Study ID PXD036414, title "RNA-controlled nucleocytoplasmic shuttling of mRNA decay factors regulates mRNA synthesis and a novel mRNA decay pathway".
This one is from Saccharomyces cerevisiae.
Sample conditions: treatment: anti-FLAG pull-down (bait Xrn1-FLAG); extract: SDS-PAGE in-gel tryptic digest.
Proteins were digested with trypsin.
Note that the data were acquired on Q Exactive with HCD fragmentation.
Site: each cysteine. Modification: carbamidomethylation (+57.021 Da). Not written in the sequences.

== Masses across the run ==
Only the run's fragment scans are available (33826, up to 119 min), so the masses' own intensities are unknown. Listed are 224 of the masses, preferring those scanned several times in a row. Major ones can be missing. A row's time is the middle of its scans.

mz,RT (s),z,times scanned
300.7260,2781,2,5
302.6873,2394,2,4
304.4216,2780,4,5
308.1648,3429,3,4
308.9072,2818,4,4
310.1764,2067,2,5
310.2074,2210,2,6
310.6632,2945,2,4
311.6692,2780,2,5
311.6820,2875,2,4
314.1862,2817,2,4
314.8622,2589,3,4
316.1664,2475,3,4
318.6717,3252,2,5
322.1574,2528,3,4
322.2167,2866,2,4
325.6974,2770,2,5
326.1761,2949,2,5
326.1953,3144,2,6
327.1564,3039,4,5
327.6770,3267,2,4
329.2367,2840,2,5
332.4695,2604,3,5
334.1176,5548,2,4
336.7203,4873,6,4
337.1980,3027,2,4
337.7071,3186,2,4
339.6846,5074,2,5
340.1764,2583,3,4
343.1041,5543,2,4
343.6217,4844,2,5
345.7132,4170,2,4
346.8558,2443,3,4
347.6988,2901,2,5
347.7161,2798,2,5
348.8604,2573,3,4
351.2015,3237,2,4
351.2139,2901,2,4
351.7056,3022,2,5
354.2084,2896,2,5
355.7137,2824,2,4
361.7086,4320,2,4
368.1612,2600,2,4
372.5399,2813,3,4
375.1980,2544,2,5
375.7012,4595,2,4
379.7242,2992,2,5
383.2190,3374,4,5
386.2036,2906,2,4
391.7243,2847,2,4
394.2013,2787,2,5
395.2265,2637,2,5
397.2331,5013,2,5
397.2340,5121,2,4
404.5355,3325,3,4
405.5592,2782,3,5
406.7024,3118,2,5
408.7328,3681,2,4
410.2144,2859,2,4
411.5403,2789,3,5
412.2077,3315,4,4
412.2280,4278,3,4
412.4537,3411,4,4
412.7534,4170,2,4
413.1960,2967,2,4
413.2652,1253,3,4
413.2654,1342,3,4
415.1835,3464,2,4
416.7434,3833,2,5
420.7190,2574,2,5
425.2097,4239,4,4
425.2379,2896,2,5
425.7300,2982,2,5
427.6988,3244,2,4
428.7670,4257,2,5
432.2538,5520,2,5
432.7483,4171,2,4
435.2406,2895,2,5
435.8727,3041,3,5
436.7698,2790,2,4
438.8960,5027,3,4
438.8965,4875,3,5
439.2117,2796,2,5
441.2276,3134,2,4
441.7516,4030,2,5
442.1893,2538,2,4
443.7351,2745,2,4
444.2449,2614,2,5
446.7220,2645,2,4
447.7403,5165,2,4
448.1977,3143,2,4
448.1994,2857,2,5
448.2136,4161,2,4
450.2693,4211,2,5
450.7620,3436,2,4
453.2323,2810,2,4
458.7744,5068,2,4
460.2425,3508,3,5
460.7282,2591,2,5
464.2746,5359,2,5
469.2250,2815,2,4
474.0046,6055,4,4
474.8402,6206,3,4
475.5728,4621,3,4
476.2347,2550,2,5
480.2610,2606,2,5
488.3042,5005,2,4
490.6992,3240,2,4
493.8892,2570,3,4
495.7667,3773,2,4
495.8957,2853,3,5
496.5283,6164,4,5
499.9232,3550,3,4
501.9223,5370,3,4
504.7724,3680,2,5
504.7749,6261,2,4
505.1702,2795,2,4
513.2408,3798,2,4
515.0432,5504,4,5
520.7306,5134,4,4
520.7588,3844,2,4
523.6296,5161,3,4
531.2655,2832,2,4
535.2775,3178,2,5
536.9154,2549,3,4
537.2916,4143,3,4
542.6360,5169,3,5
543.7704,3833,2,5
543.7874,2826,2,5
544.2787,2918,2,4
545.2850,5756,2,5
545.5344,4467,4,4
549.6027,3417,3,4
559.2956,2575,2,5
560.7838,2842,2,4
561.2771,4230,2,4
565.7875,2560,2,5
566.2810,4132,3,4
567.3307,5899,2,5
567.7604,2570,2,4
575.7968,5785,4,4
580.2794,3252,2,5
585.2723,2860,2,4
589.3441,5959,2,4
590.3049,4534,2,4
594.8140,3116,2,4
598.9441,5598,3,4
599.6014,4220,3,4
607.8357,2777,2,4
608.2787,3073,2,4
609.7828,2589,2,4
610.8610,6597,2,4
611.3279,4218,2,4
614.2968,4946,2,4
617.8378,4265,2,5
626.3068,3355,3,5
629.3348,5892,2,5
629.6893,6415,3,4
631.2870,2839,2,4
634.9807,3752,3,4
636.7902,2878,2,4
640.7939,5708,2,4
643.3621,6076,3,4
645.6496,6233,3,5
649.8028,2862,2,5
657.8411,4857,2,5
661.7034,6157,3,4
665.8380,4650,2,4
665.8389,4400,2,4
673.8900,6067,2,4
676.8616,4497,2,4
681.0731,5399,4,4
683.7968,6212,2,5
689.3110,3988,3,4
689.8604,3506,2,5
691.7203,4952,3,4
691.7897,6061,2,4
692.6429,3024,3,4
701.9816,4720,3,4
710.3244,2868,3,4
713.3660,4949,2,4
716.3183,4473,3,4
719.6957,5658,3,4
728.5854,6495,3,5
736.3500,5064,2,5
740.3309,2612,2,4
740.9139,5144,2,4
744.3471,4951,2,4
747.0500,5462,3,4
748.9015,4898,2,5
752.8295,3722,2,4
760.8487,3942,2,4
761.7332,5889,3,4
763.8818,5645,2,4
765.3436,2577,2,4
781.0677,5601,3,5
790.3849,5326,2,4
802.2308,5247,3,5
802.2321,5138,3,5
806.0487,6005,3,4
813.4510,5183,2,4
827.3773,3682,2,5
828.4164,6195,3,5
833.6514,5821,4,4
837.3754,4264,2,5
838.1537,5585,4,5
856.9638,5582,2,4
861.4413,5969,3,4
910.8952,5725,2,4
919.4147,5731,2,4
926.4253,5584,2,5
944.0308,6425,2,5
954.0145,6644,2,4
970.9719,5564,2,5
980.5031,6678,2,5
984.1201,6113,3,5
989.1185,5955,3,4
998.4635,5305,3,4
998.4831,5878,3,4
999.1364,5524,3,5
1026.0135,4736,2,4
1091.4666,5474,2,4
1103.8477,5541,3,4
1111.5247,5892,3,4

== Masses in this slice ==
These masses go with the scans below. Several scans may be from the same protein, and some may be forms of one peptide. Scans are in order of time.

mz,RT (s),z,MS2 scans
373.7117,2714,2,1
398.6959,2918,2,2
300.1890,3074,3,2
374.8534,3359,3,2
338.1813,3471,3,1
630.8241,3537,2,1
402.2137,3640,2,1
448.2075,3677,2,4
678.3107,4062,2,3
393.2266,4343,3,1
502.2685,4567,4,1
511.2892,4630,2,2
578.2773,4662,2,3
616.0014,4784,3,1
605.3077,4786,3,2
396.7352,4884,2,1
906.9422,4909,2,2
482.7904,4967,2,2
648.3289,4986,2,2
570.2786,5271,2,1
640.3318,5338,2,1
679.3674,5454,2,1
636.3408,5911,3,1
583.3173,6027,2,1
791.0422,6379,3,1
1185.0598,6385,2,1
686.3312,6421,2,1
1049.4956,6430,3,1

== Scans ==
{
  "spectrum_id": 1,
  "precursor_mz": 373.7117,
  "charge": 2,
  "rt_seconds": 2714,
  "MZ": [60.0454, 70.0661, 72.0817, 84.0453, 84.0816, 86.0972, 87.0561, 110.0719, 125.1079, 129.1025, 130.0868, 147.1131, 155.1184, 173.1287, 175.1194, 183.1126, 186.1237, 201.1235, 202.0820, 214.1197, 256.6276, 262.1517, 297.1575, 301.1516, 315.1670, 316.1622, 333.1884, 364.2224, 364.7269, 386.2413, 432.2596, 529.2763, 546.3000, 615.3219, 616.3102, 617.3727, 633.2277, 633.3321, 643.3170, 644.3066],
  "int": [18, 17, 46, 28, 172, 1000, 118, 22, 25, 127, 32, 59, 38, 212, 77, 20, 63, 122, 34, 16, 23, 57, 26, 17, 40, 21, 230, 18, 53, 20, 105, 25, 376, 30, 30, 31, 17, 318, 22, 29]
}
Best candidate: LSNVASR - very strong, 99%
Assignments: 175.1194 -> y1+ | 262.1517 -> y2+ | 333.1884 -> y3+ | 432.2596 -> y4+ | 546.3000 -> y5+ | 633.3321 -> y6+ | 201.1235 -> b2+ | 315.1670 -> b3+ | 316.1622 -> y3-NH3+ | 529.2763 -> y5-NH3+ | 615.3219 -> y6-H2O+ | 616.3102 -> y6-NH3+ | 183.1126 -> b2-H2O+ | 297.1575 -> b3-H2O+ | 173.1287 -> a2+ | 186.1237 -> int. NV-CO | 202.0820 -> int. SN | 214.1197 -> int. NV | 301.1516 -> int. SNV | 60.0454 -> imm S | 72.0817 -> imm V | 86.0972 -> imm L/I | 87.0561 -> imm N

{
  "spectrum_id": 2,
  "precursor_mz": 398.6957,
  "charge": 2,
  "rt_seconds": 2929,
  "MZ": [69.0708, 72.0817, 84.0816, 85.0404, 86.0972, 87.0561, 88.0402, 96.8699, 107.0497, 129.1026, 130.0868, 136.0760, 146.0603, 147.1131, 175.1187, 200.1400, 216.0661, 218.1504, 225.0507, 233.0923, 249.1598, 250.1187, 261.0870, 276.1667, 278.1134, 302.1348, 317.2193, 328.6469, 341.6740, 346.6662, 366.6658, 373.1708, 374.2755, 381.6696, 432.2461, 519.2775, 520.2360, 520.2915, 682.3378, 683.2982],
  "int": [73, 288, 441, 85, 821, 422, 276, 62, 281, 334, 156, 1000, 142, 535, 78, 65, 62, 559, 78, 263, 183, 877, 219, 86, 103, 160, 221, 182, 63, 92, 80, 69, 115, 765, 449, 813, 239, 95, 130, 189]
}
Best candidate: NYSDVAK - very strong, 99%
Assignments: 147.1131 -> y1+ | 218.1504 -> y2+ | 317.2193 -> y3+ | 432.2461 -> y4+ | 519.2775 -> y5+ | 682.3378 -> y6+ | 341.6740 -> y6++ | 278.1134 -> b2+ | 129.1026 -> y1-H2O+ | 130.0868 -> y1-NH3+ | 200.1400 -> y2-H2O+ | 261.0870 -> b2-NH3+ | 87.0561 -> a1+ | 250.1187 -> a2+ | 302.1348 -> int. SDV | 373.1708 -> int. SDVA | 72.0817 -> imm V | 84.0816 -> imm K-NH3 | 88.0402 -> imm D | 136.0760 -> imm Y

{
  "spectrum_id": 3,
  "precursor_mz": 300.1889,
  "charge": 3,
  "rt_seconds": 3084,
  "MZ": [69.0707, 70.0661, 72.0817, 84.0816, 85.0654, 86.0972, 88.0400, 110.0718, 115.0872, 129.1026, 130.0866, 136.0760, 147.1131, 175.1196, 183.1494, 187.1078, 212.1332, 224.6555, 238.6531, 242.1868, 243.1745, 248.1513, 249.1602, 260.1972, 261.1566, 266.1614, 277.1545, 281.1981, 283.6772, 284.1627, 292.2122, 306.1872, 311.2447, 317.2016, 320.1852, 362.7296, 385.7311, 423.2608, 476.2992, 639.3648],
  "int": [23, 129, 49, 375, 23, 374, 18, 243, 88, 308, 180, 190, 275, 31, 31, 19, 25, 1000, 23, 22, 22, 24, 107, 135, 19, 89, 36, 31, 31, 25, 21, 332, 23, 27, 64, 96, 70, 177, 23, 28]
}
Best candidate: HKPIYLK - very strong, 98%
Assignments: 147.1131 -> y1+ | 260.1972 -> y2+ | 423.2608 -> y3+ | 212.1332 -> y3++ | 317.2016 -> y5++ | 266.1614 -> b2+ | 476.2992 -> b4+ | 238.6531 -> b4++ | 639.3648 -> b5+ | 320.1852 -> b5++ | 129.1026 -> y1-H2O+ | 130.0866 -> y1-NH3+ | 242.1868 -> y2-H2O+ | 248.1513 -> b2-H2O+ | 249.1602 -> int. IY-CO | 277.1545 -> int. IY | 70.0661 -> imm P | 84.0816 -> imm K-NH3 | 86.0972 -> imm L/I | 110.0718 -> imm H | 136.0760 -> imm Y

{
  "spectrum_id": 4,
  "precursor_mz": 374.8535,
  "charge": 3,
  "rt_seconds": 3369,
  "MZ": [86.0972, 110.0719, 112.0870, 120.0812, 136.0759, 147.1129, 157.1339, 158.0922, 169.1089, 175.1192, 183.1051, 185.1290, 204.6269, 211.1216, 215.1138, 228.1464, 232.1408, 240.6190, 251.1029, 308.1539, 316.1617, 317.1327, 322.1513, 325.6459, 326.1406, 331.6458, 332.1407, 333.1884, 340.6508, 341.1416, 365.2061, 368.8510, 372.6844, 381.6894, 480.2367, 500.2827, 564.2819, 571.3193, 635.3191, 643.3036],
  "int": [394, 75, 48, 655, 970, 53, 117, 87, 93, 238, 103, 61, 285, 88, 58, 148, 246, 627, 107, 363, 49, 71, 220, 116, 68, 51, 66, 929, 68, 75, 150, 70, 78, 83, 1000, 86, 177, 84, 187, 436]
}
Best candidate: ARHDYFTGR - very strong, 99%
Assignments: 175.1192 -> y1+ | 232.1408 -> y2+ | 333.1884 -> y3+ | 228.1464 -> b2+ | 365.2061 -> b3+ | 183.1051 -> b3++ | 480.2367 -> b4+ | 240.6190 -> b4++ | 643.3036 -> b5+ | 322.1513 -> b5++ | 158.0922 -> y1-NH3+ | 215.1138 -> y2-NH3+ | 316.1617 -> y3-NH3+ | 211.1216 -> b2-NH3+ | 368.8510 -> parent-H2O+++ | 110.0719 -> imm H | 112.0870 -> imm R-NH3 | 120.0812 -> imm F | 136.0759 -> imm Y

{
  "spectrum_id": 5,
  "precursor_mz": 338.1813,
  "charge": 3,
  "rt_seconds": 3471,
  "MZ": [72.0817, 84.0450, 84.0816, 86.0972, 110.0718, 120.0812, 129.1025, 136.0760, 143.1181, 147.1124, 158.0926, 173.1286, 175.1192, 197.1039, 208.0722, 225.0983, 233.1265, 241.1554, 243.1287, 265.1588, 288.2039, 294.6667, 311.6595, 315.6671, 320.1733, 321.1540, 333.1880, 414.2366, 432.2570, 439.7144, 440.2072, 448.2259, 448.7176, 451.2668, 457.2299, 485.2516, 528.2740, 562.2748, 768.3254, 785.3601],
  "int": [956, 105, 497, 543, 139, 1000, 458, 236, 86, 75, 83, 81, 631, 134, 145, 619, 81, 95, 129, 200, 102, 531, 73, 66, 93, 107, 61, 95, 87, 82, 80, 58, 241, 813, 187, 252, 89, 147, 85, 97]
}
Best candidate: VKGENFYR - strong, 90%
Assignments: 175.1192 -> y1+ | 485.2516 -> y3+ | 243.1287 -> y3++ | 785.3601 -> y6+ | 457.2299 -> y7++ | 414.2366 -> b4+ | 528.2740 -> b5+ | 158.0926 -> y1-NH3+ | 320.1733 -> y2-H2O+ | 321.1540 -> y2-NH3+ | 768.3254 -> y6-NH3+ | 448.2259 -> y7-H2O++ | 448.7176 -> y7-NH3++ | 72.0817 -> imm V | 84.0450 -> imm E-H2O | 84.0816 -> imm K-NH3 | 120.0812 -> imm F | 136.0760 -> imm Y

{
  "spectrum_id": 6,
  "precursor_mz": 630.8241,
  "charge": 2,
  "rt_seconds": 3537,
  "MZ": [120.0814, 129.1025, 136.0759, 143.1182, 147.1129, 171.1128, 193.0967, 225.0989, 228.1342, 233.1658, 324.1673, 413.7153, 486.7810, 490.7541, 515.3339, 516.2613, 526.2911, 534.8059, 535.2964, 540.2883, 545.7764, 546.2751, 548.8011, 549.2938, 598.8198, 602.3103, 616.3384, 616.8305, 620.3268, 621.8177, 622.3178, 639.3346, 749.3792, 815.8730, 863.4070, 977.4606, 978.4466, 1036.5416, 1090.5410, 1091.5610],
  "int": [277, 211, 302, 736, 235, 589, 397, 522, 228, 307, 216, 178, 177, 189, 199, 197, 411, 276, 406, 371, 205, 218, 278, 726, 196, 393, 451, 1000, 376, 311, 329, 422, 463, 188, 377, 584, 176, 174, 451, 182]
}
Best candidate: AVLNNESTDAVK - very strong, 99%
Assignments: 147.1129 -> y1+ | 620.3268 -> y6+ | 749.3792 -> y7+ | 863.4070 -> y8+ | 977.4606 -> y9+ | 1090.5410 -> y10+ | 545.7764 -> y10++ | 171.1128 -> b2+ | 129.1025 -> y1-H2O+ | 516.2613 -> y5-NH3+ | 602.3103 -> y6-H2O+ | 143.1182 -> a2+ | 621.8177 -> parent-H2O++ | 622.3178 -> parent-NH3++ | 546.2751 -> y10++ isotope

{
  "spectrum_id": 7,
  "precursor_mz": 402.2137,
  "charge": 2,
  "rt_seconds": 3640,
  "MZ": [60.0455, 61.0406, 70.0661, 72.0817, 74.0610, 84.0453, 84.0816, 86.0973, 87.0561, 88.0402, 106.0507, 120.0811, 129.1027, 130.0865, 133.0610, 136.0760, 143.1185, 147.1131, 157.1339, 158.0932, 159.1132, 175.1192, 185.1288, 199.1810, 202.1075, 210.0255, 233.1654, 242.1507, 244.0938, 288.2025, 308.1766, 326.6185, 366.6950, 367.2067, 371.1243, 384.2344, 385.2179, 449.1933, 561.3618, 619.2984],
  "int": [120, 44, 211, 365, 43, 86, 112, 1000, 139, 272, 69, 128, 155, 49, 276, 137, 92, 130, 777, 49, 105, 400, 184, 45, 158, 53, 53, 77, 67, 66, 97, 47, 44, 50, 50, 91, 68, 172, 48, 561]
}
Best candidate: ALGINCR - strong, 95%
Assignments: 175.1192 -> y1+ | 449.1933 -> y3+ | 619.2984 -> y5+ | 366.6950 -> y6++ | 185.1288 -> b2+ | 242.1507 -> b3+ | 158.0932 -> y1-NH3+ | 157.1339 -> a2+ | 86.0973 -> imm L/I | 87.0561 -> imm N

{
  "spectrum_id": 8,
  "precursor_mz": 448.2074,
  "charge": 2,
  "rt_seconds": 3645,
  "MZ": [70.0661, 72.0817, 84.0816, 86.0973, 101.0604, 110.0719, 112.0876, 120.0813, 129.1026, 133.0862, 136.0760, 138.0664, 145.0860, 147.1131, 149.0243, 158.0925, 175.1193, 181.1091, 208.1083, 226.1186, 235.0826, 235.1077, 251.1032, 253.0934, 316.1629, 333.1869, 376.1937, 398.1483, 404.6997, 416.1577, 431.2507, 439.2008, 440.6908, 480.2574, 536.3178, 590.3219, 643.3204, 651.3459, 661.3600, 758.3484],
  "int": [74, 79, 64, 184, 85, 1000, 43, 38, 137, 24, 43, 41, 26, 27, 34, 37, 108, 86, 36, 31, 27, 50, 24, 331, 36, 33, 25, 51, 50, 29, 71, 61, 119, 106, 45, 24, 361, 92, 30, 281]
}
Relative to scan 4, this peptide measures about 227.14 Da lighter. The peaks in common include that scan's y1+ and y3+. Shifted by that mass: scan 4's b4+ to 253.0934 (b2+ here), b5+ to 416.1577 (b3+ here).
Best candidate: HDYFTGR - very strong, 99%
Assignments: 175.1193 -> y1+ | 333.1869 -> y3+ | 480.2574 -> y4+ | 643.3204 -> y5+ | 758.3484 -> y6+ | 253.0934 -> b2+ | 416.1577 -> b3+ | 158.0925 -> y1-NH3+ | 316.1629 -> y3-NH3+ | 235.0826 -> b2-H2O+ | 398.1483 -> b3-H2O+ | 439.2008 -> parent-H2O++ | 110.0719 -> imm H | 112.0876 -> imm R-NH3 | 120.0813 -> imm F | 136.0760 -> imm Y

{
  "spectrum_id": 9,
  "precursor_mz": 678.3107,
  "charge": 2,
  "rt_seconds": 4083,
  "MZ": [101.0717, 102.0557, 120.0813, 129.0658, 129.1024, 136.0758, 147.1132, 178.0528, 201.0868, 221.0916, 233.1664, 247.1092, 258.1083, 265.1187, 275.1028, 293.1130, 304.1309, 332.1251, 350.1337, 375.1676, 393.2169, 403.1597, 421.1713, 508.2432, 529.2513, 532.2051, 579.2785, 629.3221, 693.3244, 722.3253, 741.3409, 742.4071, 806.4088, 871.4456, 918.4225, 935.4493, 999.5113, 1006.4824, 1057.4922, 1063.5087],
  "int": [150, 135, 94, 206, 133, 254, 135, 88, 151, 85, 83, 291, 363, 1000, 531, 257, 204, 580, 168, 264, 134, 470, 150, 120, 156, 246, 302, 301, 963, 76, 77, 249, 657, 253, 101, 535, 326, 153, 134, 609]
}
Best candidate: EYGAEINADM[+15.9949]VK - very strong, 99%
Assignments: 147.1132 -> y1+ | 393.2169 -> y3+ | 508.2432 -> y4+ | 579.2785 -> y5+ | 693.3244 -> y6+ | 806.4088 -> y7+ | 935.4493 -> y8+ | 1006.4824 -> y9+ | 1063.5087 -> y10+ | 293.1130 -> b2+ | 350.1337 -> b3+ | 421.1713 -> b4+ | 129.1024 -> y1-H2O+ | 629.3221 -> y6-CH4SO+ | 742.4071 -> y7-CH4SO+ | 871.4456 -> y8-CH4SO+ | 918.4225 -> y8-NH3+ | 999.5113 -> y10-CH4SO+ | 275.1028 -> b2-H2O+ | 332.1251 -> b3-H2O+ | 403.1597 -> b4-H2O+ | 532.2051 -> b5-H2O+ | 102.0557 -> a1+ | 265.1187 -> a2+ | 101.0717 -> int. GA-CO | 129.0658 -> int. GA | 201.0868 -> int. AE | 221.0916 -> int. YG | 247.1092 -> int. M[+15.9949]V | 258.1083 -> int. GAE | 136.0758 -> imm Y

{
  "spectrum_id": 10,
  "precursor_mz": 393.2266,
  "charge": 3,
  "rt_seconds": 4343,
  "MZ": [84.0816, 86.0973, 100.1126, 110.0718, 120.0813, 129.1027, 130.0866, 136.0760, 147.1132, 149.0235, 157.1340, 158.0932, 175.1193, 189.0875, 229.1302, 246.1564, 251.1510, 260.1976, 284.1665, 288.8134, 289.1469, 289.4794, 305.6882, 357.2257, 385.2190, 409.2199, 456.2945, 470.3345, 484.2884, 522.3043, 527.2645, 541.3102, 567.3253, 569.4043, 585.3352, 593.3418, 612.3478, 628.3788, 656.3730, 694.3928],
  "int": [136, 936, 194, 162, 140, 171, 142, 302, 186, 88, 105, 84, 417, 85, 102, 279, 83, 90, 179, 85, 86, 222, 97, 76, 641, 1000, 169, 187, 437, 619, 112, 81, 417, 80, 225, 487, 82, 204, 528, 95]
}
Best candidate: RVEVTALYAR - very strong, 99%
Assignments: 175.1193 -> y1+ | 246.1564 -> y2+ | 409.2199 -> y3+ | 522.3043 -> y4+ | 593.3418 -> y5+ | 694.3928 -> y6+ | 385.2190 -> b3+ | 484.2884 -> b4+ | 585.3352 -> b5+ | 656.3730 -> b6+ | 158.0932 -> y1-NH3+ | 229.1302 -> y2-NH3+ | 567.3253 -> b5-H2O+ | 284.1665 -> b5-H2O++ | 357.2257 -> a3+ | 456.2945 -> a4+ | 628.3788 -> a6+ | 86.0973 -> imm L/I | 136.0760 -> imm Y

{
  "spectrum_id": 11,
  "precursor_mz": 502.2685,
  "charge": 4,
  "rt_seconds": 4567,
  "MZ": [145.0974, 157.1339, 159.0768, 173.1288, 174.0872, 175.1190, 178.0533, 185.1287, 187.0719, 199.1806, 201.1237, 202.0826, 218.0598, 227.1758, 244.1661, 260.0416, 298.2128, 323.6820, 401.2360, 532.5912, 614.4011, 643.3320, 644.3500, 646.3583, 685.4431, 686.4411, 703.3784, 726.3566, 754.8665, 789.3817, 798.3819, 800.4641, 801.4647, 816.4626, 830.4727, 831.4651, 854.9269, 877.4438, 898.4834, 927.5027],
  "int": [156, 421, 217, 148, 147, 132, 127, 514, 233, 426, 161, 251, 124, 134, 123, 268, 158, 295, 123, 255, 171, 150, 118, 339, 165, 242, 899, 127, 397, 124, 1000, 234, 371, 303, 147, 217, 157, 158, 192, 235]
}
Best candidate: IALISGGGSGHEPTHAGFIGK - strong, 90%
Assignments: 927.5027 -> y9+ | 726.3566 -> y15++ | 754.8665 -> y16++ | 798.3819 -> y17++ | 532.5912 -> y17+++ | 854.9269 -> y18++ | 185.1287 -> b2+ | 298.2128 -> b3+ | 789.3817 -> y17-H2O++ | 157.1339 -> a2+ | 202.0826 -> int. SGG

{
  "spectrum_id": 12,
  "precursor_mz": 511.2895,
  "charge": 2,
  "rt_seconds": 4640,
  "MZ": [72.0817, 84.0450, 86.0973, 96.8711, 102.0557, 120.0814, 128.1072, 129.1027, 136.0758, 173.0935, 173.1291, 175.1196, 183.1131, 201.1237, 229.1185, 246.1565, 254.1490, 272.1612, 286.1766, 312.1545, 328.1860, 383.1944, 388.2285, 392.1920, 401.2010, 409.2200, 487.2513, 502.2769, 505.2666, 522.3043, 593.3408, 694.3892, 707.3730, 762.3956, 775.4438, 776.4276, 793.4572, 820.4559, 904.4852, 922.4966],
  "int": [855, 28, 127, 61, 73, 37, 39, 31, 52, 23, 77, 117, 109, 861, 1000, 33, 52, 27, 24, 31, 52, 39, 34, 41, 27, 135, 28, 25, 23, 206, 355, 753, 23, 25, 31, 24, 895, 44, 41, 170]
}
Relative to scan 10, this peptide measures about 156.09 Da lighter. The peaks in common include that scan's y1+, y2+, y3+, y4+, y5+ and y6+. Moved by the same mass: scan 10's b3+ to 229.1185 (b2+ here), b4+ to 328.1860 (b3+ here).
Best candidate: VEVTALYAR - very strong, 99%
Assignments: 175.1196 -> y1+ | 246.1565 -> y2+ | 409.2200 -> y3+ | 522.3043 -> y4+ | 593.3408 -> y5+ | 694.3892 -> y6+ | 793.4572 -> y7+ | 922.4966 -> y8+ | 229.1185 -> b2+ | 328.1860 -> b3+ | 776.4276 -> b7+ | 392.1920 -> y3-NH3+ | 775.4438 -> y7-H2O+ | 388.2285 -> y7-H2O++ | 904.4852 -> y8-H2O+ | 201.1237 -> a2+ | 173.0935 -> int. TA | 254.1490 -> int. VTA-H2O | 272.1612 -> int. VTA | 286.1766 -> int. TAL | 401.2010 -> int. EVTA | 72.0817 -> imm V | 84.0450 -> imm E-H2O | 86.0973 -> imm L/I | 102.0557 -> imm E | 136.0758 -> imm Y

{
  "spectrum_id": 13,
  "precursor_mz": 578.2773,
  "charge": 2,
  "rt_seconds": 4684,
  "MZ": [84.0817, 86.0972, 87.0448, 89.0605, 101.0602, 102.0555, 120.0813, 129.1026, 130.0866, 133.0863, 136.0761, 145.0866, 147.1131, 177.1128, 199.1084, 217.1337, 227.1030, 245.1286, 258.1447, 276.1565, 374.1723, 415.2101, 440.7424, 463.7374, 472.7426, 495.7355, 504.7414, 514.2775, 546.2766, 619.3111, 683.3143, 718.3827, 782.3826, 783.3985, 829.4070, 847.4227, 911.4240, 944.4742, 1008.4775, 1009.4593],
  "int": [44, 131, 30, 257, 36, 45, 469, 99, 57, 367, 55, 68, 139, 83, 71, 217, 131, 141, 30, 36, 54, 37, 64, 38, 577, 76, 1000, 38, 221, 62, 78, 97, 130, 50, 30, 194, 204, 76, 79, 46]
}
Best candidate: FPEVM[+15.9949]M[+15.9949]LEK - very strong, 99%
Assignments: 147.1131 -> y1+ | 276.1565 -> y2+ | 683.3143 -> y5+ | 782.3826 -> y6+ | 911.4240 -> y7+ | 1008.4775 -> y8+ | 504.7414 -> y8++ | 245.1286 -> b2+ | 374.1723 -> b3+ | 129.1026 -> y1-H2O+ | 130.0866 -> y1-NH3+ | 258.1447 -> y2-H2O+ | 619.3111 -> y5-CH4SO+ | 718.3827 -> y6-CH4SO+ | 847.4227 -> y7-CH4SO+ | 944.4742 -> y8-CH4SO+ | 472.7426 -> y8-CH4SO++ | 495.7355 -> y8-H2O++ | 217.1337 -> a2+ | 546.2766 -> parent-CH4SO++ | 199.1084 -> int. PE-CO | 227.1030 -> int. PE | 84.0817 -> imm K-NH3 | 86.0972 -> imm L/I | 102.0555 -> imm E | 120.0813 -> imm F

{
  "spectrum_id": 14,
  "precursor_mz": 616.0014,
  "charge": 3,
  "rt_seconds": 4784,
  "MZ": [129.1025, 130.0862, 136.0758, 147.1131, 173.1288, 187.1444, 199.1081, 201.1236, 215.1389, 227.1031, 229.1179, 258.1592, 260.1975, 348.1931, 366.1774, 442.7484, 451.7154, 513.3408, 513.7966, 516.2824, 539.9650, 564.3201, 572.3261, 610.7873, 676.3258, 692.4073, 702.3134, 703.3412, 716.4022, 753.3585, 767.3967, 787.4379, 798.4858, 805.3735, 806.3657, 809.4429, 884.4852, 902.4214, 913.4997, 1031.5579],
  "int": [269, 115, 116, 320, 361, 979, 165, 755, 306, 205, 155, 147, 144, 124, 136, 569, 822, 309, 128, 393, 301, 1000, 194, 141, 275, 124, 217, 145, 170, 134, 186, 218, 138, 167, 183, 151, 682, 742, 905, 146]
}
Best candidate: VEHVTHPEQYIPGVLK - strong, 90%
Assignments: 147.1131 -> y1+ | 260.1975 -> y2+ | 513.3408 -> y5+ | 572.3261 -> y10++ | 809.4429 -> y14++ | 539.9650 -> y14+++ | 229.1179 -> b2+ | 366.1774 -> b3+ | 610.7873 -> b10++ | 129.1025 -> y1-H2O+ | 130.0862 -> y1-NH3+ | 201.1236 -> a2+ | 136.0758 -> imm Y
Probable second peptide in the scan: WVEATDLEPEAQESNK/3 at m/z 615.96, with 676.3258 -> y6+ | 702.3134 -> b6+ | 805.3735 -> y7+ | 902.4214 -> y8+

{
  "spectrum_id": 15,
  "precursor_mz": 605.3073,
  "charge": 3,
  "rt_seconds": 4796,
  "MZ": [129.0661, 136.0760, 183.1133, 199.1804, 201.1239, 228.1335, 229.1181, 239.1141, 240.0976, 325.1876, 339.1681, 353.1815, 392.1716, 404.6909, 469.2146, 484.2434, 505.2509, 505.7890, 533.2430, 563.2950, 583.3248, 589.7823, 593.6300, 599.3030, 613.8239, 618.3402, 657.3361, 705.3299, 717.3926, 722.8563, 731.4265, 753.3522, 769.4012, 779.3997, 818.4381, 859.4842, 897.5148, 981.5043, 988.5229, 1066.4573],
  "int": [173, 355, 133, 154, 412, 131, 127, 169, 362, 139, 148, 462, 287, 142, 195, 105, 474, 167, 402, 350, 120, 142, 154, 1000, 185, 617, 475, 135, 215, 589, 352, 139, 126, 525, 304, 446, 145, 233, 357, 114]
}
Best candidate: QQLMSTHEQILICGR - very strong, 99%
Assignments: 392.1716 -> y3+ | 505.2509 -> y4+ | 618.3402 -> y5+ | 731.4265 -> y6+ | 859.4842 -> y7+ | 988.5229 -> y8+ | 563.2950 -> y9++ | 613.8239 -> y10++ | 657.3361 -> y11++ | 722.8563 -> y12++ | 779.3997 -> y13++ | 239.1141 -> b2-H2O+ | 240.0976 -> b2-NH3+ | 353.1815 -> b3-NH3+ | 404.6909 -> b7-H2O++ | 469.2146 -> b8-H2O++ | 1066.4573 -> b9-NH3+ | 533.2430 -> b9-H2O++ | 589.7823 -> b10-H2O++ | 599.3030 -> parent-H2O+++

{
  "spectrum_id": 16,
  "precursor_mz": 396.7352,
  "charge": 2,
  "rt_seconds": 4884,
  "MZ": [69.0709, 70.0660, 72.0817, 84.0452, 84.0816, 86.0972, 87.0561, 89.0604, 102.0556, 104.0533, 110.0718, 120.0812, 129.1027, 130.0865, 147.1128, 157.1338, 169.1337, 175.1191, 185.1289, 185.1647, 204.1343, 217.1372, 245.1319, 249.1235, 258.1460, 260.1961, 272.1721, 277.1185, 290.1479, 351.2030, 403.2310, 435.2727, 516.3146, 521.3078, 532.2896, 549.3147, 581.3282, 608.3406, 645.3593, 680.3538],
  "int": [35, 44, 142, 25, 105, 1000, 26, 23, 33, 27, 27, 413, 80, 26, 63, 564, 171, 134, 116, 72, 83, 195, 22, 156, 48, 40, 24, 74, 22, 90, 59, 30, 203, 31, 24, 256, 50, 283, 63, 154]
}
Best candidate: AISGLFGK - very strong, 98%
Assignments: 147.1128 -> y1+ | 204.1343 -> y2+ | 351.2030 -> y3+ | 521.3078 -> y5+ | 608.3406 -> y6+ | 185.1289 -> b2+ | 129.1027 -> y1-H2O+ | 130.0865 -> y1-NH3+ | 157.1338 -> a2+ | 258.1460 -> int. ISG | 84.0816 -> imm K-NH3 | 86.0972 -> imm L/I | 120.0812 -> imm F

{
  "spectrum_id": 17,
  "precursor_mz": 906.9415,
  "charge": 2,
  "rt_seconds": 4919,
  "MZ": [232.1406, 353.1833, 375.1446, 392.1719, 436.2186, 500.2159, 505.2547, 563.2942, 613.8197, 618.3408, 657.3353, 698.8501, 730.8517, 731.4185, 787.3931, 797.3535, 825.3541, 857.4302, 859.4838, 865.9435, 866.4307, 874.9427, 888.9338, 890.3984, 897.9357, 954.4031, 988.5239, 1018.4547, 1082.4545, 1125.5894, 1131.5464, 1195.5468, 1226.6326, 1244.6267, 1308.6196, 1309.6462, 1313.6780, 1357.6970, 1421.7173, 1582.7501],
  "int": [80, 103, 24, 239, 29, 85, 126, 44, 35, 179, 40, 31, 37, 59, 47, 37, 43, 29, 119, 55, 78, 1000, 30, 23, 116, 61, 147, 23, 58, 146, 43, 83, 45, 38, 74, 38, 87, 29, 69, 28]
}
Against scan 15, this peptide measures about 1.03 Da lighter. Shared peaks include scan 15's y4+, y5+, y6+, y7+, y8+, y9++, y10++ and y11++.
Best candidate: [-17.0265]-QQLM[+15.9949]STHEQILICGR - very strong, 99%
Assignments: 232.1406 -> y2+ | 392.1719 -> y3+ | 505.2547 -> y4+ | 618.3408 -> y5+ | 731.4185 -> y6+ | 859.4838 -> y7+ | 988.5239 -> y8+ | 1125.5894 -> y9+ | 563.2942 -> y9++ | 1226.6326 -> y10+ | 613.8197 -> y10++ | 1313.6780 -> y11+ | 657.3353 -> y11++ | 730.8517 -> y12++ | 787.3931 -> y13++ | 353.1833 -> b3+ | 500.2159 -> b4+ | 825.3541 -> b7+ | 954.4031 -> b8+ | 1082.4545 -> b9+ | 1195.5468 -> b10+ | 1308.6196 -> b11+ | 1421.7173 -> b12+ | 375.1446 -> y3-NH3+ | 698.8501 -> y12-CH4SO++ | 436.2186 -> b4-CH4SO+ | 890.3984 -> b8-CH4SO+ | 1018.4547 -> b9-CH4SO+ | 1131.5464 -> b10-CH4SO+ | 1244.6267 -> b11-CH4SO+ | 874.9427 -> parent-CH4SO++ | 897.9357 -> parent-H2O++

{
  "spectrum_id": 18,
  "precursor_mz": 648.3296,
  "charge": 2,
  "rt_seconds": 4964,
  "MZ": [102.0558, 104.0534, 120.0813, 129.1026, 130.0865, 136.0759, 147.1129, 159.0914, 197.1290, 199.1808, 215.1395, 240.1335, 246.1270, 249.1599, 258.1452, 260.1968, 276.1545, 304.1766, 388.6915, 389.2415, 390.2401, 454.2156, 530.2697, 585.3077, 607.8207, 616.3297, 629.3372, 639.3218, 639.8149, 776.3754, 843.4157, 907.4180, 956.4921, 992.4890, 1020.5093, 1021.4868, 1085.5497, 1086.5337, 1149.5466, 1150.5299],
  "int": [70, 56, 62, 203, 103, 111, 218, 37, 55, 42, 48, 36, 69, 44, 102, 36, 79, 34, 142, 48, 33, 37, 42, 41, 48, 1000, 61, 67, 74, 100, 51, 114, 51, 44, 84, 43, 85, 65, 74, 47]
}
Best candidate: RFPEVM[+15.9949]MLEK - very strong, 99%
Assignments: 147.1129 -> y1+ | 276.1545 -> y2+ | 389.2415 -> y3+ | 992.4890 -> y8+ | 304.1766 -> b2+ | 530.2697 -> b4+ | 629.3372 -> b5+ | 776.3754 -> b6+ | 388.6915 -> b6++ | 907.4180 -> b7+ | 454.2156 -> b7++ | 1020.5093 -> b8+ | 1149.5466 -> b9+ | 129.1026 -> y1-H2O+ | 130.0865 -> y1-NH3+ | 258.1452 -> y2-H2O+ | 843.4157 -> b7-CH4SO+ | 1085.5497 -> b9-CH4SO+ | 616.3297 -> parent-CH4SO++ | 639.3218 -> parent-H2O++ | 639.8149 -> parent-NH3++ | 102.0558 -> imm E | 104.0534 -> imm M | 120.0813 -> imm F

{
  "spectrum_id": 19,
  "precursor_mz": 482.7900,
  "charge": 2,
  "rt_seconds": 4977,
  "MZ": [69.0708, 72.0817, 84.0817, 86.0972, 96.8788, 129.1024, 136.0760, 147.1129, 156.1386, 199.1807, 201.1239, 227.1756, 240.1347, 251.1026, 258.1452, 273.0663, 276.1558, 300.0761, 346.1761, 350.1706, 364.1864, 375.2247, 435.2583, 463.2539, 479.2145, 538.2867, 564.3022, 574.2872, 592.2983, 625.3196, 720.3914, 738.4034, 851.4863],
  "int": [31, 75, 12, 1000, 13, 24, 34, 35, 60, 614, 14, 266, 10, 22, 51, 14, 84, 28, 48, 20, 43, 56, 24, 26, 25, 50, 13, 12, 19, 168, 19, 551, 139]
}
Best candidate: ILLSYVEK - very strong, 99%
Assignments: 147.1129 -> y1+ | 276.1558 -> y2+ | 375.2247 -> y3+ | 538.2867 -> y4+ | 625.3196 -> y5+ | 738.4034 -> y6+ | 851.4863 -> y7+ | 227.1756 -> b2+ | 129.1024 -> y1-H2O+ | 258.1452 -> y2-H2O+ | 720.3914 -> y6-H2O+ | 199.1807 -> a2+ | 201.1239 -> int. LS | 251.1026 -> int. SY | 346.1761 -> int. LSY-H2O | 350.1706 -> int. SYV | 364.1864 -> int. LSY | 463.2539 -> int. LSYV | 479.2145 -> int. SYVE | 72.0817 -> imm V | 84.0817 -> imm K-NH3 | 86.0972 -> imm L/I | 136.0760 -> imm Y

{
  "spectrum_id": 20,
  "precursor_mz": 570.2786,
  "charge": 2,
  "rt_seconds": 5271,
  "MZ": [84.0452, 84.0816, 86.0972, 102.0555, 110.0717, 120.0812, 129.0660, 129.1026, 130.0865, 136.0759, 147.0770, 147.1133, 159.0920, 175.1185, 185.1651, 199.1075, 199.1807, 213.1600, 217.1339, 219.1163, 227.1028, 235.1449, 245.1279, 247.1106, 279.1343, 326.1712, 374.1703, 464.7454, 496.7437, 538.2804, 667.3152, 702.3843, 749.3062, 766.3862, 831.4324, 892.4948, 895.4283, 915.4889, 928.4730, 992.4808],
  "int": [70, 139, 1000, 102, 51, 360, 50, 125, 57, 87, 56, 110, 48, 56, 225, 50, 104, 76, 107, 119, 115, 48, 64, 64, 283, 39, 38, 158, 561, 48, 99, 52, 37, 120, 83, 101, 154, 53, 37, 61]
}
Against scan 13, this peptide measures about 16.00 Da lighter. Shared peaks include scan 13's b2+, b3+ and y1+. Moved by the same mass, divided by the ion's charge: that scan's y5+ to 667.3152, y6+ to 766.3862, y7+ to 895.4283, y8+ to 992.4808, y8++ to 496.7437.
Best candidate: FPEVMM[+15.9949]LEK - weak, 60%; alternatively FPEVM[+15.9949]MLEK - weak, 40%
Assignments (top candidate): 147.1133 -> y1+ | 667.3152 -> y5+ | 766.3862 -> y6+ | 895.4283 -> y7+ | 992.4808 -> y8+ | 496.7437 -> y8++ | 245.1279 -> b2+ | 374.1703 -> b3+ | 129.1026 -> y1-H2O+ | 130.0865 -> y1-NH3+ | 702.3843 -> y6-CH4SO+ | 831.4324 -> y7-CH4SO+ | 464.7454 -> y8-CH4SO++ | 217.1339 -> a2+ | 538.2804 -> parent-CH4SO++ | 199.1075 -> int. PE-CO | 227.1028 -> int. PE | 326.1712 -> int. PEV | 84.0452 -> imm E-H2O | 84.0816 -> imm K-NH3 | 86.0972 -> imm L/I | 102.0555 -> imm E | 120.0812 -> imm F

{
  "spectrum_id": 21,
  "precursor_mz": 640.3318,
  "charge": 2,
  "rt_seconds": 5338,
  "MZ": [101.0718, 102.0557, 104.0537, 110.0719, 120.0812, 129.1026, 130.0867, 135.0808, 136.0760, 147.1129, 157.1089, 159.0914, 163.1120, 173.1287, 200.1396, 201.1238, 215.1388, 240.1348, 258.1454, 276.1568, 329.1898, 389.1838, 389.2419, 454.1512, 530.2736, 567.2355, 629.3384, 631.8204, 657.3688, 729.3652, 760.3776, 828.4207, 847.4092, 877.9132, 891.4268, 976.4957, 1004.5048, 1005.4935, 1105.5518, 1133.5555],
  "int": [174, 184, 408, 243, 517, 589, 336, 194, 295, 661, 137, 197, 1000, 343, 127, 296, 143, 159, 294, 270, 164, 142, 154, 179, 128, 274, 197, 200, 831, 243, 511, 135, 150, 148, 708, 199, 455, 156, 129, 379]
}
Compared with scan 18, the neutral mass is about 16.00 Da lighter. Shared peaks include that scan's b4+, b5+, y1+, y2+ and y3+. Shifted by that mass: that scan's b6+ to 760.3776, b7+ to 891.4268, b8+ to 1004.5048, b9+ to 1133.5555, y8+ to 976.4957.
Best candidate: RFPEVMMLEK - very strong, 99%
Assignments: 147.1129 -> y1+ | 276.1568 -> y2+ | 389.2419 -> y3+ | 976.4957 -> y8+ | 530.2736 -> b4+ | 629.3384 -> b5+ | 760.3776 -> b6+ | 891.4268 -> b7+ | 1004.5048 -> b8+ | 1133.5555 -> b9+ | 129.1026 -> y1-H2O+ | 130.0867 -> y1-NH3+ | 258.1454 -> y2-H2O+ | 1105.5518 -> y9-H2O+ | 631.8204 -> parent-NH3++ | 102.0557 -> imm E | 104.0537 -> imm M | 120.0812 -> imm F

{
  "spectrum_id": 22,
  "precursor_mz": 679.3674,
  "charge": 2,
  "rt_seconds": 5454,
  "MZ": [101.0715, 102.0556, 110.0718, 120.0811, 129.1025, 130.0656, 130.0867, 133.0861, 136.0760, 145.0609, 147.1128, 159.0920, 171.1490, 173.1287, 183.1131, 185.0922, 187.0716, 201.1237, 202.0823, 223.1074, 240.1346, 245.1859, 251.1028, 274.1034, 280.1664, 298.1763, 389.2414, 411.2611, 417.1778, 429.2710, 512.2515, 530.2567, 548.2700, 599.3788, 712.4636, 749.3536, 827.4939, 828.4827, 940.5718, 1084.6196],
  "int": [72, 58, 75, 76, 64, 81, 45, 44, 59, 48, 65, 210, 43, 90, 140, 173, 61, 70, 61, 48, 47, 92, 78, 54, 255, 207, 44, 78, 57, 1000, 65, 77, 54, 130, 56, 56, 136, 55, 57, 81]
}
Best candidate: SGEGSIDLPIIEK - very strong, 99%
Assignments: 147.1128 -> y1+ | 389.2414 -> y3+ | 599.3788 -> y5+ | 712.4636 -> y6+ | 827.4939 -> y7+ | 940.5718 -> y8+ | 1084.6196 -> y10+ | 145.0609 -> b2+ | 274.1034 -> b3+ | 129.1025 -> y1-H2O+ | 130.0867 -> y1-NH3+ | 102.0556 -> imm E

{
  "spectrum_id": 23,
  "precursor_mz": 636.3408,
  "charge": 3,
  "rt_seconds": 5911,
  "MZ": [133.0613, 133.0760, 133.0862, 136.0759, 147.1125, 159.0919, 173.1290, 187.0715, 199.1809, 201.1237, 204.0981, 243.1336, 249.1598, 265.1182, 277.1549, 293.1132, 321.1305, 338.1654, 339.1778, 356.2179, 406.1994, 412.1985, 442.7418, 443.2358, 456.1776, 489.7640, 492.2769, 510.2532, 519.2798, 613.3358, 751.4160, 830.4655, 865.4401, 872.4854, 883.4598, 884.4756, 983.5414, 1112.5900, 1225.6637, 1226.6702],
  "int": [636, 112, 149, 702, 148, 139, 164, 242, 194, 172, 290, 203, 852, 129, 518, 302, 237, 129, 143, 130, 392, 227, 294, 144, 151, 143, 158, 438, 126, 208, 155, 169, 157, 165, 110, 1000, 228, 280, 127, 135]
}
Best candidate: IYEYIIEVPLHQYAR - strong, 90%
Assignments: 884.4756 -> y7+ | 442.7418 -> y7++ | 983.5414 -> y8+ | 492.2769 -> y8++ | 1112.5900 -> y9+ | 1225.6637 -> y10+ | 613.3358 -> y10++ | 751.4160 -> y12++ | 277.1549 -> b2+ | 406.1994 -> b3+ | 249.1598 -> a2+ | 243.1336 -> int. IE | 265.1182 -> int. YE-CO | 293.1132 -> int. YE | 356.2179 -> int. IIE | 456.1776 -> int. YEY | 519.2798 -> int. EYII | 136.0759 -> imm Y | 1226.6702 -> y10+ isotope

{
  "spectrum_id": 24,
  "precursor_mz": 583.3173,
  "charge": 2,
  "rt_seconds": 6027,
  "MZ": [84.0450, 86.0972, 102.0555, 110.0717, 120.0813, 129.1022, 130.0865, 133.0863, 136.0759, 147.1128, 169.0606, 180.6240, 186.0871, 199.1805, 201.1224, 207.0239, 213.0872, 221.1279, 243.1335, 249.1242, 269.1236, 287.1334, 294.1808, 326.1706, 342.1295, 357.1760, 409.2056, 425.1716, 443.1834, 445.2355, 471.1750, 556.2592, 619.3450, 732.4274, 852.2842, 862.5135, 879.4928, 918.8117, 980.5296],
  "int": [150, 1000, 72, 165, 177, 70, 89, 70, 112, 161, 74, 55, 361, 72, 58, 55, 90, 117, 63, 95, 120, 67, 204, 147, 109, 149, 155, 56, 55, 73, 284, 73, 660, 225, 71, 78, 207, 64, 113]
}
Best candidate: ANTFLPLDFK - very strong, 99%
Assignments: 147.1128 -> y1+ | 294.1808 -> y2+ | 409.2056 -> y3+ | 619.3450 -> y5+ | 732.4274 -> y6+ | 879.4928 -> y7+ | 980.5296 -> y8+ | 186.0871 -> b2+ | 287.1334 -> b3+ | 129.1022 -> y1-H2O+ | 130.0865 -> y1-NH3+ | 169.0606 -> b2-NH3+ | 269.1236 -> b3-H2O+ | 221.1279 -> int. TF-CO | 249.1242 -> int. TF | 326.1706 -> int. PLD | 86.0972 -> imm L/I | 120.0813 -> imm F

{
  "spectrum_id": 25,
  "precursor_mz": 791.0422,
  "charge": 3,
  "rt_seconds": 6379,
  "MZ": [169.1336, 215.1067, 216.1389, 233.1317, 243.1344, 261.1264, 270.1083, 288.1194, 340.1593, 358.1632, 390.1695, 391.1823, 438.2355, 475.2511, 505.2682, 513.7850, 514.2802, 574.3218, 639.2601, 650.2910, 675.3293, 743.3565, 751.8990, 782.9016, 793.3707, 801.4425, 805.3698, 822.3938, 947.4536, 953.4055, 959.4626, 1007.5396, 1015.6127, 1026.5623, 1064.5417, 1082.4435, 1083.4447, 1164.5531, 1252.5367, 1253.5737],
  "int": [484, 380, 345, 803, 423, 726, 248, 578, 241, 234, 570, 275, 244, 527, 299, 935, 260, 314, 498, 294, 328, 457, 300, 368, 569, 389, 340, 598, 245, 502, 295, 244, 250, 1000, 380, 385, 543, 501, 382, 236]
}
Best candidate: EDLELFQELGIECPEEFSGK via the M+2 peak - strong, 90%
Assignments: 438.2355 -> y4+ | 793.3707 -> y7+ | 953.4055 -> y8+ | 1082.4435 -> y9+ | 1252.5367 -> y11+ | 358.1632 -> b3+ | 1083.4447 -> y9+ isotope

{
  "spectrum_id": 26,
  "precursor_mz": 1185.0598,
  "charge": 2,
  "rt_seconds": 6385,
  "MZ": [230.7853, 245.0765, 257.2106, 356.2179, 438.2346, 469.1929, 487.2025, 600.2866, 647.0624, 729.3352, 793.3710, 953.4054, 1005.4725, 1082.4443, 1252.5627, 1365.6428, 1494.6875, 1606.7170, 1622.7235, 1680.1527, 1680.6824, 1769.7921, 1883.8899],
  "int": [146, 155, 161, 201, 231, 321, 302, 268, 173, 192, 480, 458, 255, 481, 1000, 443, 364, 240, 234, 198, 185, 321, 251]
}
Best candidate: EDLELFQELGIECPEEFSGK - strong, 90%
Assignments: 438.2346 -> y4+ | 793.3710 -> y7+ | 953.4054 -> y8+ | 1082.4443 -> y9+ | 1252.5627 -> y11+ | 1365.6428 -> y12+ | 1494.6875 -> y13+ | 1622.7235 -> y14+ | 1769.7921 -> y15+ | 245.0765 -> b2+ | 487.2025 -> b4+ | 600.2866 -> b5+ | 469.1929 -> b4-H2O+ | 729.3352 -> b6-H2O+ | 356.2179 -> int. LEL

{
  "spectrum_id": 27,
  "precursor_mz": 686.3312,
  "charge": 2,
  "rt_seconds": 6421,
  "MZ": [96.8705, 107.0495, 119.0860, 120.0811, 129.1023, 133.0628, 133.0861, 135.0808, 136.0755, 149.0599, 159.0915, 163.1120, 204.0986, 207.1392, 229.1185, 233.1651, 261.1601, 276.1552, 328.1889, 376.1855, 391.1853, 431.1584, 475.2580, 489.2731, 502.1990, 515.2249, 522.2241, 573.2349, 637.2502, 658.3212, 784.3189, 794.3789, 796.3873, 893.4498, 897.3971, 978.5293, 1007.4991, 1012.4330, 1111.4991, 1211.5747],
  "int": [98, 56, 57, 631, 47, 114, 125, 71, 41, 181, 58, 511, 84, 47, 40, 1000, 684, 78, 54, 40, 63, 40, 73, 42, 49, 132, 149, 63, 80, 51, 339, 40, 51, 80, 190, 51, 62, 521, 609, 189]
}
Best candidate: FLVDIFDMDEK - very strong, 99%
Assignments: 276.1552 -> y2+ | 391.1853 -> y3+ | 522.2241 -> y4+ | 637.2502 -> y5+ | 784.3189 -> y6+ | 897.3971 -> y7+ | 1012.4330 -> y8+ | 1111.4991 -> y9+ | 261.1601 -> b2+ | 475.2580 -> b4+ | 129.1023 -> y1-H2O+ | 233.1651 -> a2+ | 229.1185 -> int. DI | 328.1889 -> int. LVD | 376.1855 -> int. DIF | 120.0811 -> imm F

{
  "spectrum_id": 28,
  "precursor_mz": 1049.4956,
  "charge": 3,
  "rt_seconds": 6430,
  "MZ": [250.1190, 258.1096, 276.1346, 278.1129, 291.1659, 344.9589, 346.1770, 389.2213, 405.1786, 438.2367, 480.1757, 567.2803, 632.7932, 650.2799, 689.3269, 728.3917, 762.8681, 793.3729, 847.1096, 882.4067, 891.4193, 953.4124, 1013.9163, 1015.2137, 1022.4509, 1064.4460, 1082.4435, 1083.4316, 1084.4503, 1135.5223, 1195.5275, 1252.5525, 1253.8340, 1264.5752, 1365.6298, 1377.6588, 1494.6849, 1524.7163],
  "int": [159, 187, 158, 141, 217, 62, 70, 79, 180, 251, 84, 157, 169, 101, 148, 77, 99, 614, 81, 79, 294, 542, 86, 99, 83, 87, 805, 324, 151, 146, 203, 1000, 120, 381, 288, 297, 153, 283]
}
Relative to scan 26, this peptide measures about 777.36 Da heavier. The peaks in common include scan 26's y4+, y7+, y8+, y9+, y11+, y12+ and y13+. Moved by the same mass: scan 26's b2+ to 1022.4509 (b9+ here), b4+ to 1264.5752 (b11+ here), b5+ to 1377.6588 (b12+ here).
Best candidate: NYSDVAKEDLELFQELGIECPEEFSGK - very strong, 99%
Assignments: 291.1659 -> y3+ | 438.2367 -> y4+ | 567.2803 -> y5+ | 793.3729 -> y7+ | 953.4124 -> y8+ | 1082.4435 -> y9+ | 1195.5275 -> y10+ | 1252.5525 -> y11+ | 1365.6298 -> y12+ | 1494.6849 -> y13+ | 278.1129 -> b2+ | 480.1757 -> b4+ | 650.2799 -> b6+ | 1022.4509 -> b9+ | 1135.5223 -> b10+ | 1264.5752 -> b11+ | 632.7932 -> b11++ | 1377.6588 -> b12+ | 689.3269 -> b12++ | 1524.7163 -> b13+ | 762.8681 -> b13++ | 891.4193 -> b15++ | 1064.4460 -> y9-H2O+ | 882.4067 -> b15-H2O++ | 250.1190 -> a2+ | 258.1096 -> int. QE | 276.1346 -> int. FQ | 389.2213 -> int. LFQ | 405.1786 -> int. FQE

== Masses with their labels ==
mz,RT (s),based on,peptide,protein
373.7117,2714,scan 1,LSNVASR,FET4
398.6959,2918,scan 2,NYSDVAK,FET4
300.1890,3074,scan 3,HKPIYLK,KRI1
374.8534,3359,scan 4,ARHDYFTGR,FET4
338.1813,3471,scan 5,VKGENFYR,NOG2
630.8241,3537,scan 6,AVLNNESTDAVK,SEC15
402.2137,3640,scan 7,ALGINCR,DAK1
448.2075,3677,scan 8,HDYFTGR,FET4
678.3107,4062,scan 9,EYGAEINADM[+15.9949]VK,KRI1
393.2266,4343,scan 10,RVEVTALYAR,FET4
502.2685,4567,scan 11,IALISGGGSGHEPTHAGFIGK,DAK1
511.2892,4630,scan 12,VEVTALYAR,FET4
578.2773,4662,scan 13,FPEVM[+15.9949]M[+15.9949]LEK,FET4
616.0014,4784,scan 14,VEHVTHPEQYIPGVLK,NOG2
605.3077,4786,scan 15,QQLMSTHEQILICGR,FET4
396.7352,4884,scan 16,AISGLFGK,EMW1
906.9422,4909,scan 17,[-17.0265]-QQLM[+15.9949]STHEQILICGR,FET4
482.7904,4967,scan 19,ILLSYVEK,FET4
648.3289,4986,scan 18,RFPEVM[+15.9949]MLEK,FET4
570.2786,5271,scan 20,FPEVMM[+15.9949]LEK (site uncertain),FET4
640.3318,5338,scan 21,RFPEVMMLEK,FET4
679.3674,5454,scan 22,SGEGSIDLPIIEK,EMW1
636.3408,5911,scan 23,IYEYIIEVPLHQYAR,PRP39
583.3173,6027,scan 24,ANTFLPLDFK,PRP39
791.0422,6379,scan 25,EDLELFQELGIECPEEFSGK via the M+2 peak,FET4
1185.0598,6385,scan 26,EDLELFQELGIECPEEFSGK,FET4
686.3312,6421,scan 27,FLVDIFDMDEK,FET4
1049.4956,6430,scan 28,NYSDVAKEDLELFQELGIECPEEFSGK,FET4

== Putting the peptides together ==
- Scans 1, 2, 4, 8, 10, 12, 13, 15, 17, 18, 19, 20, 21, 25, 26, 27 and 28: 13 peptides of Low-affinity Fe(2+) transport protein (FET4, P40988). These scans cover residues 145-159, 215-221, 297-316, 418-444, 523-532 and 535-552 of its 552 residues.
- Scans 3 and 9: 2 peptides of Protein KRI1 (KRI1, P42846). These scans cover residues 120-126 and 334-345 of its 591 residues.
- Scans 5 and 14: 2 peptides of Nucleolar GTP-binding protein 2 (NOG2, P53742). These scans cover residues 24-31 and 390-405 of its 486 residues.
- Scans 7 and 11: 2 peptides of Dihydroxyacetone kinase 1 (DAK1, P54838). These scans cover residues 44-64 and 121-127 of its 584 residues.
- Scans 16 and 22: 2 peptides of Essential for maintenance of the cell wall protein 1 (EMW1, P42842). These scans cover residues 111-118 and 740-752 of its 904 residues.
- Scans 23 and 24: 2 peptides of Pre-mRNA-processing factor 39 (PRP39, P39682). These scans cover residues 183-197 and 317-326 of its 629 residues.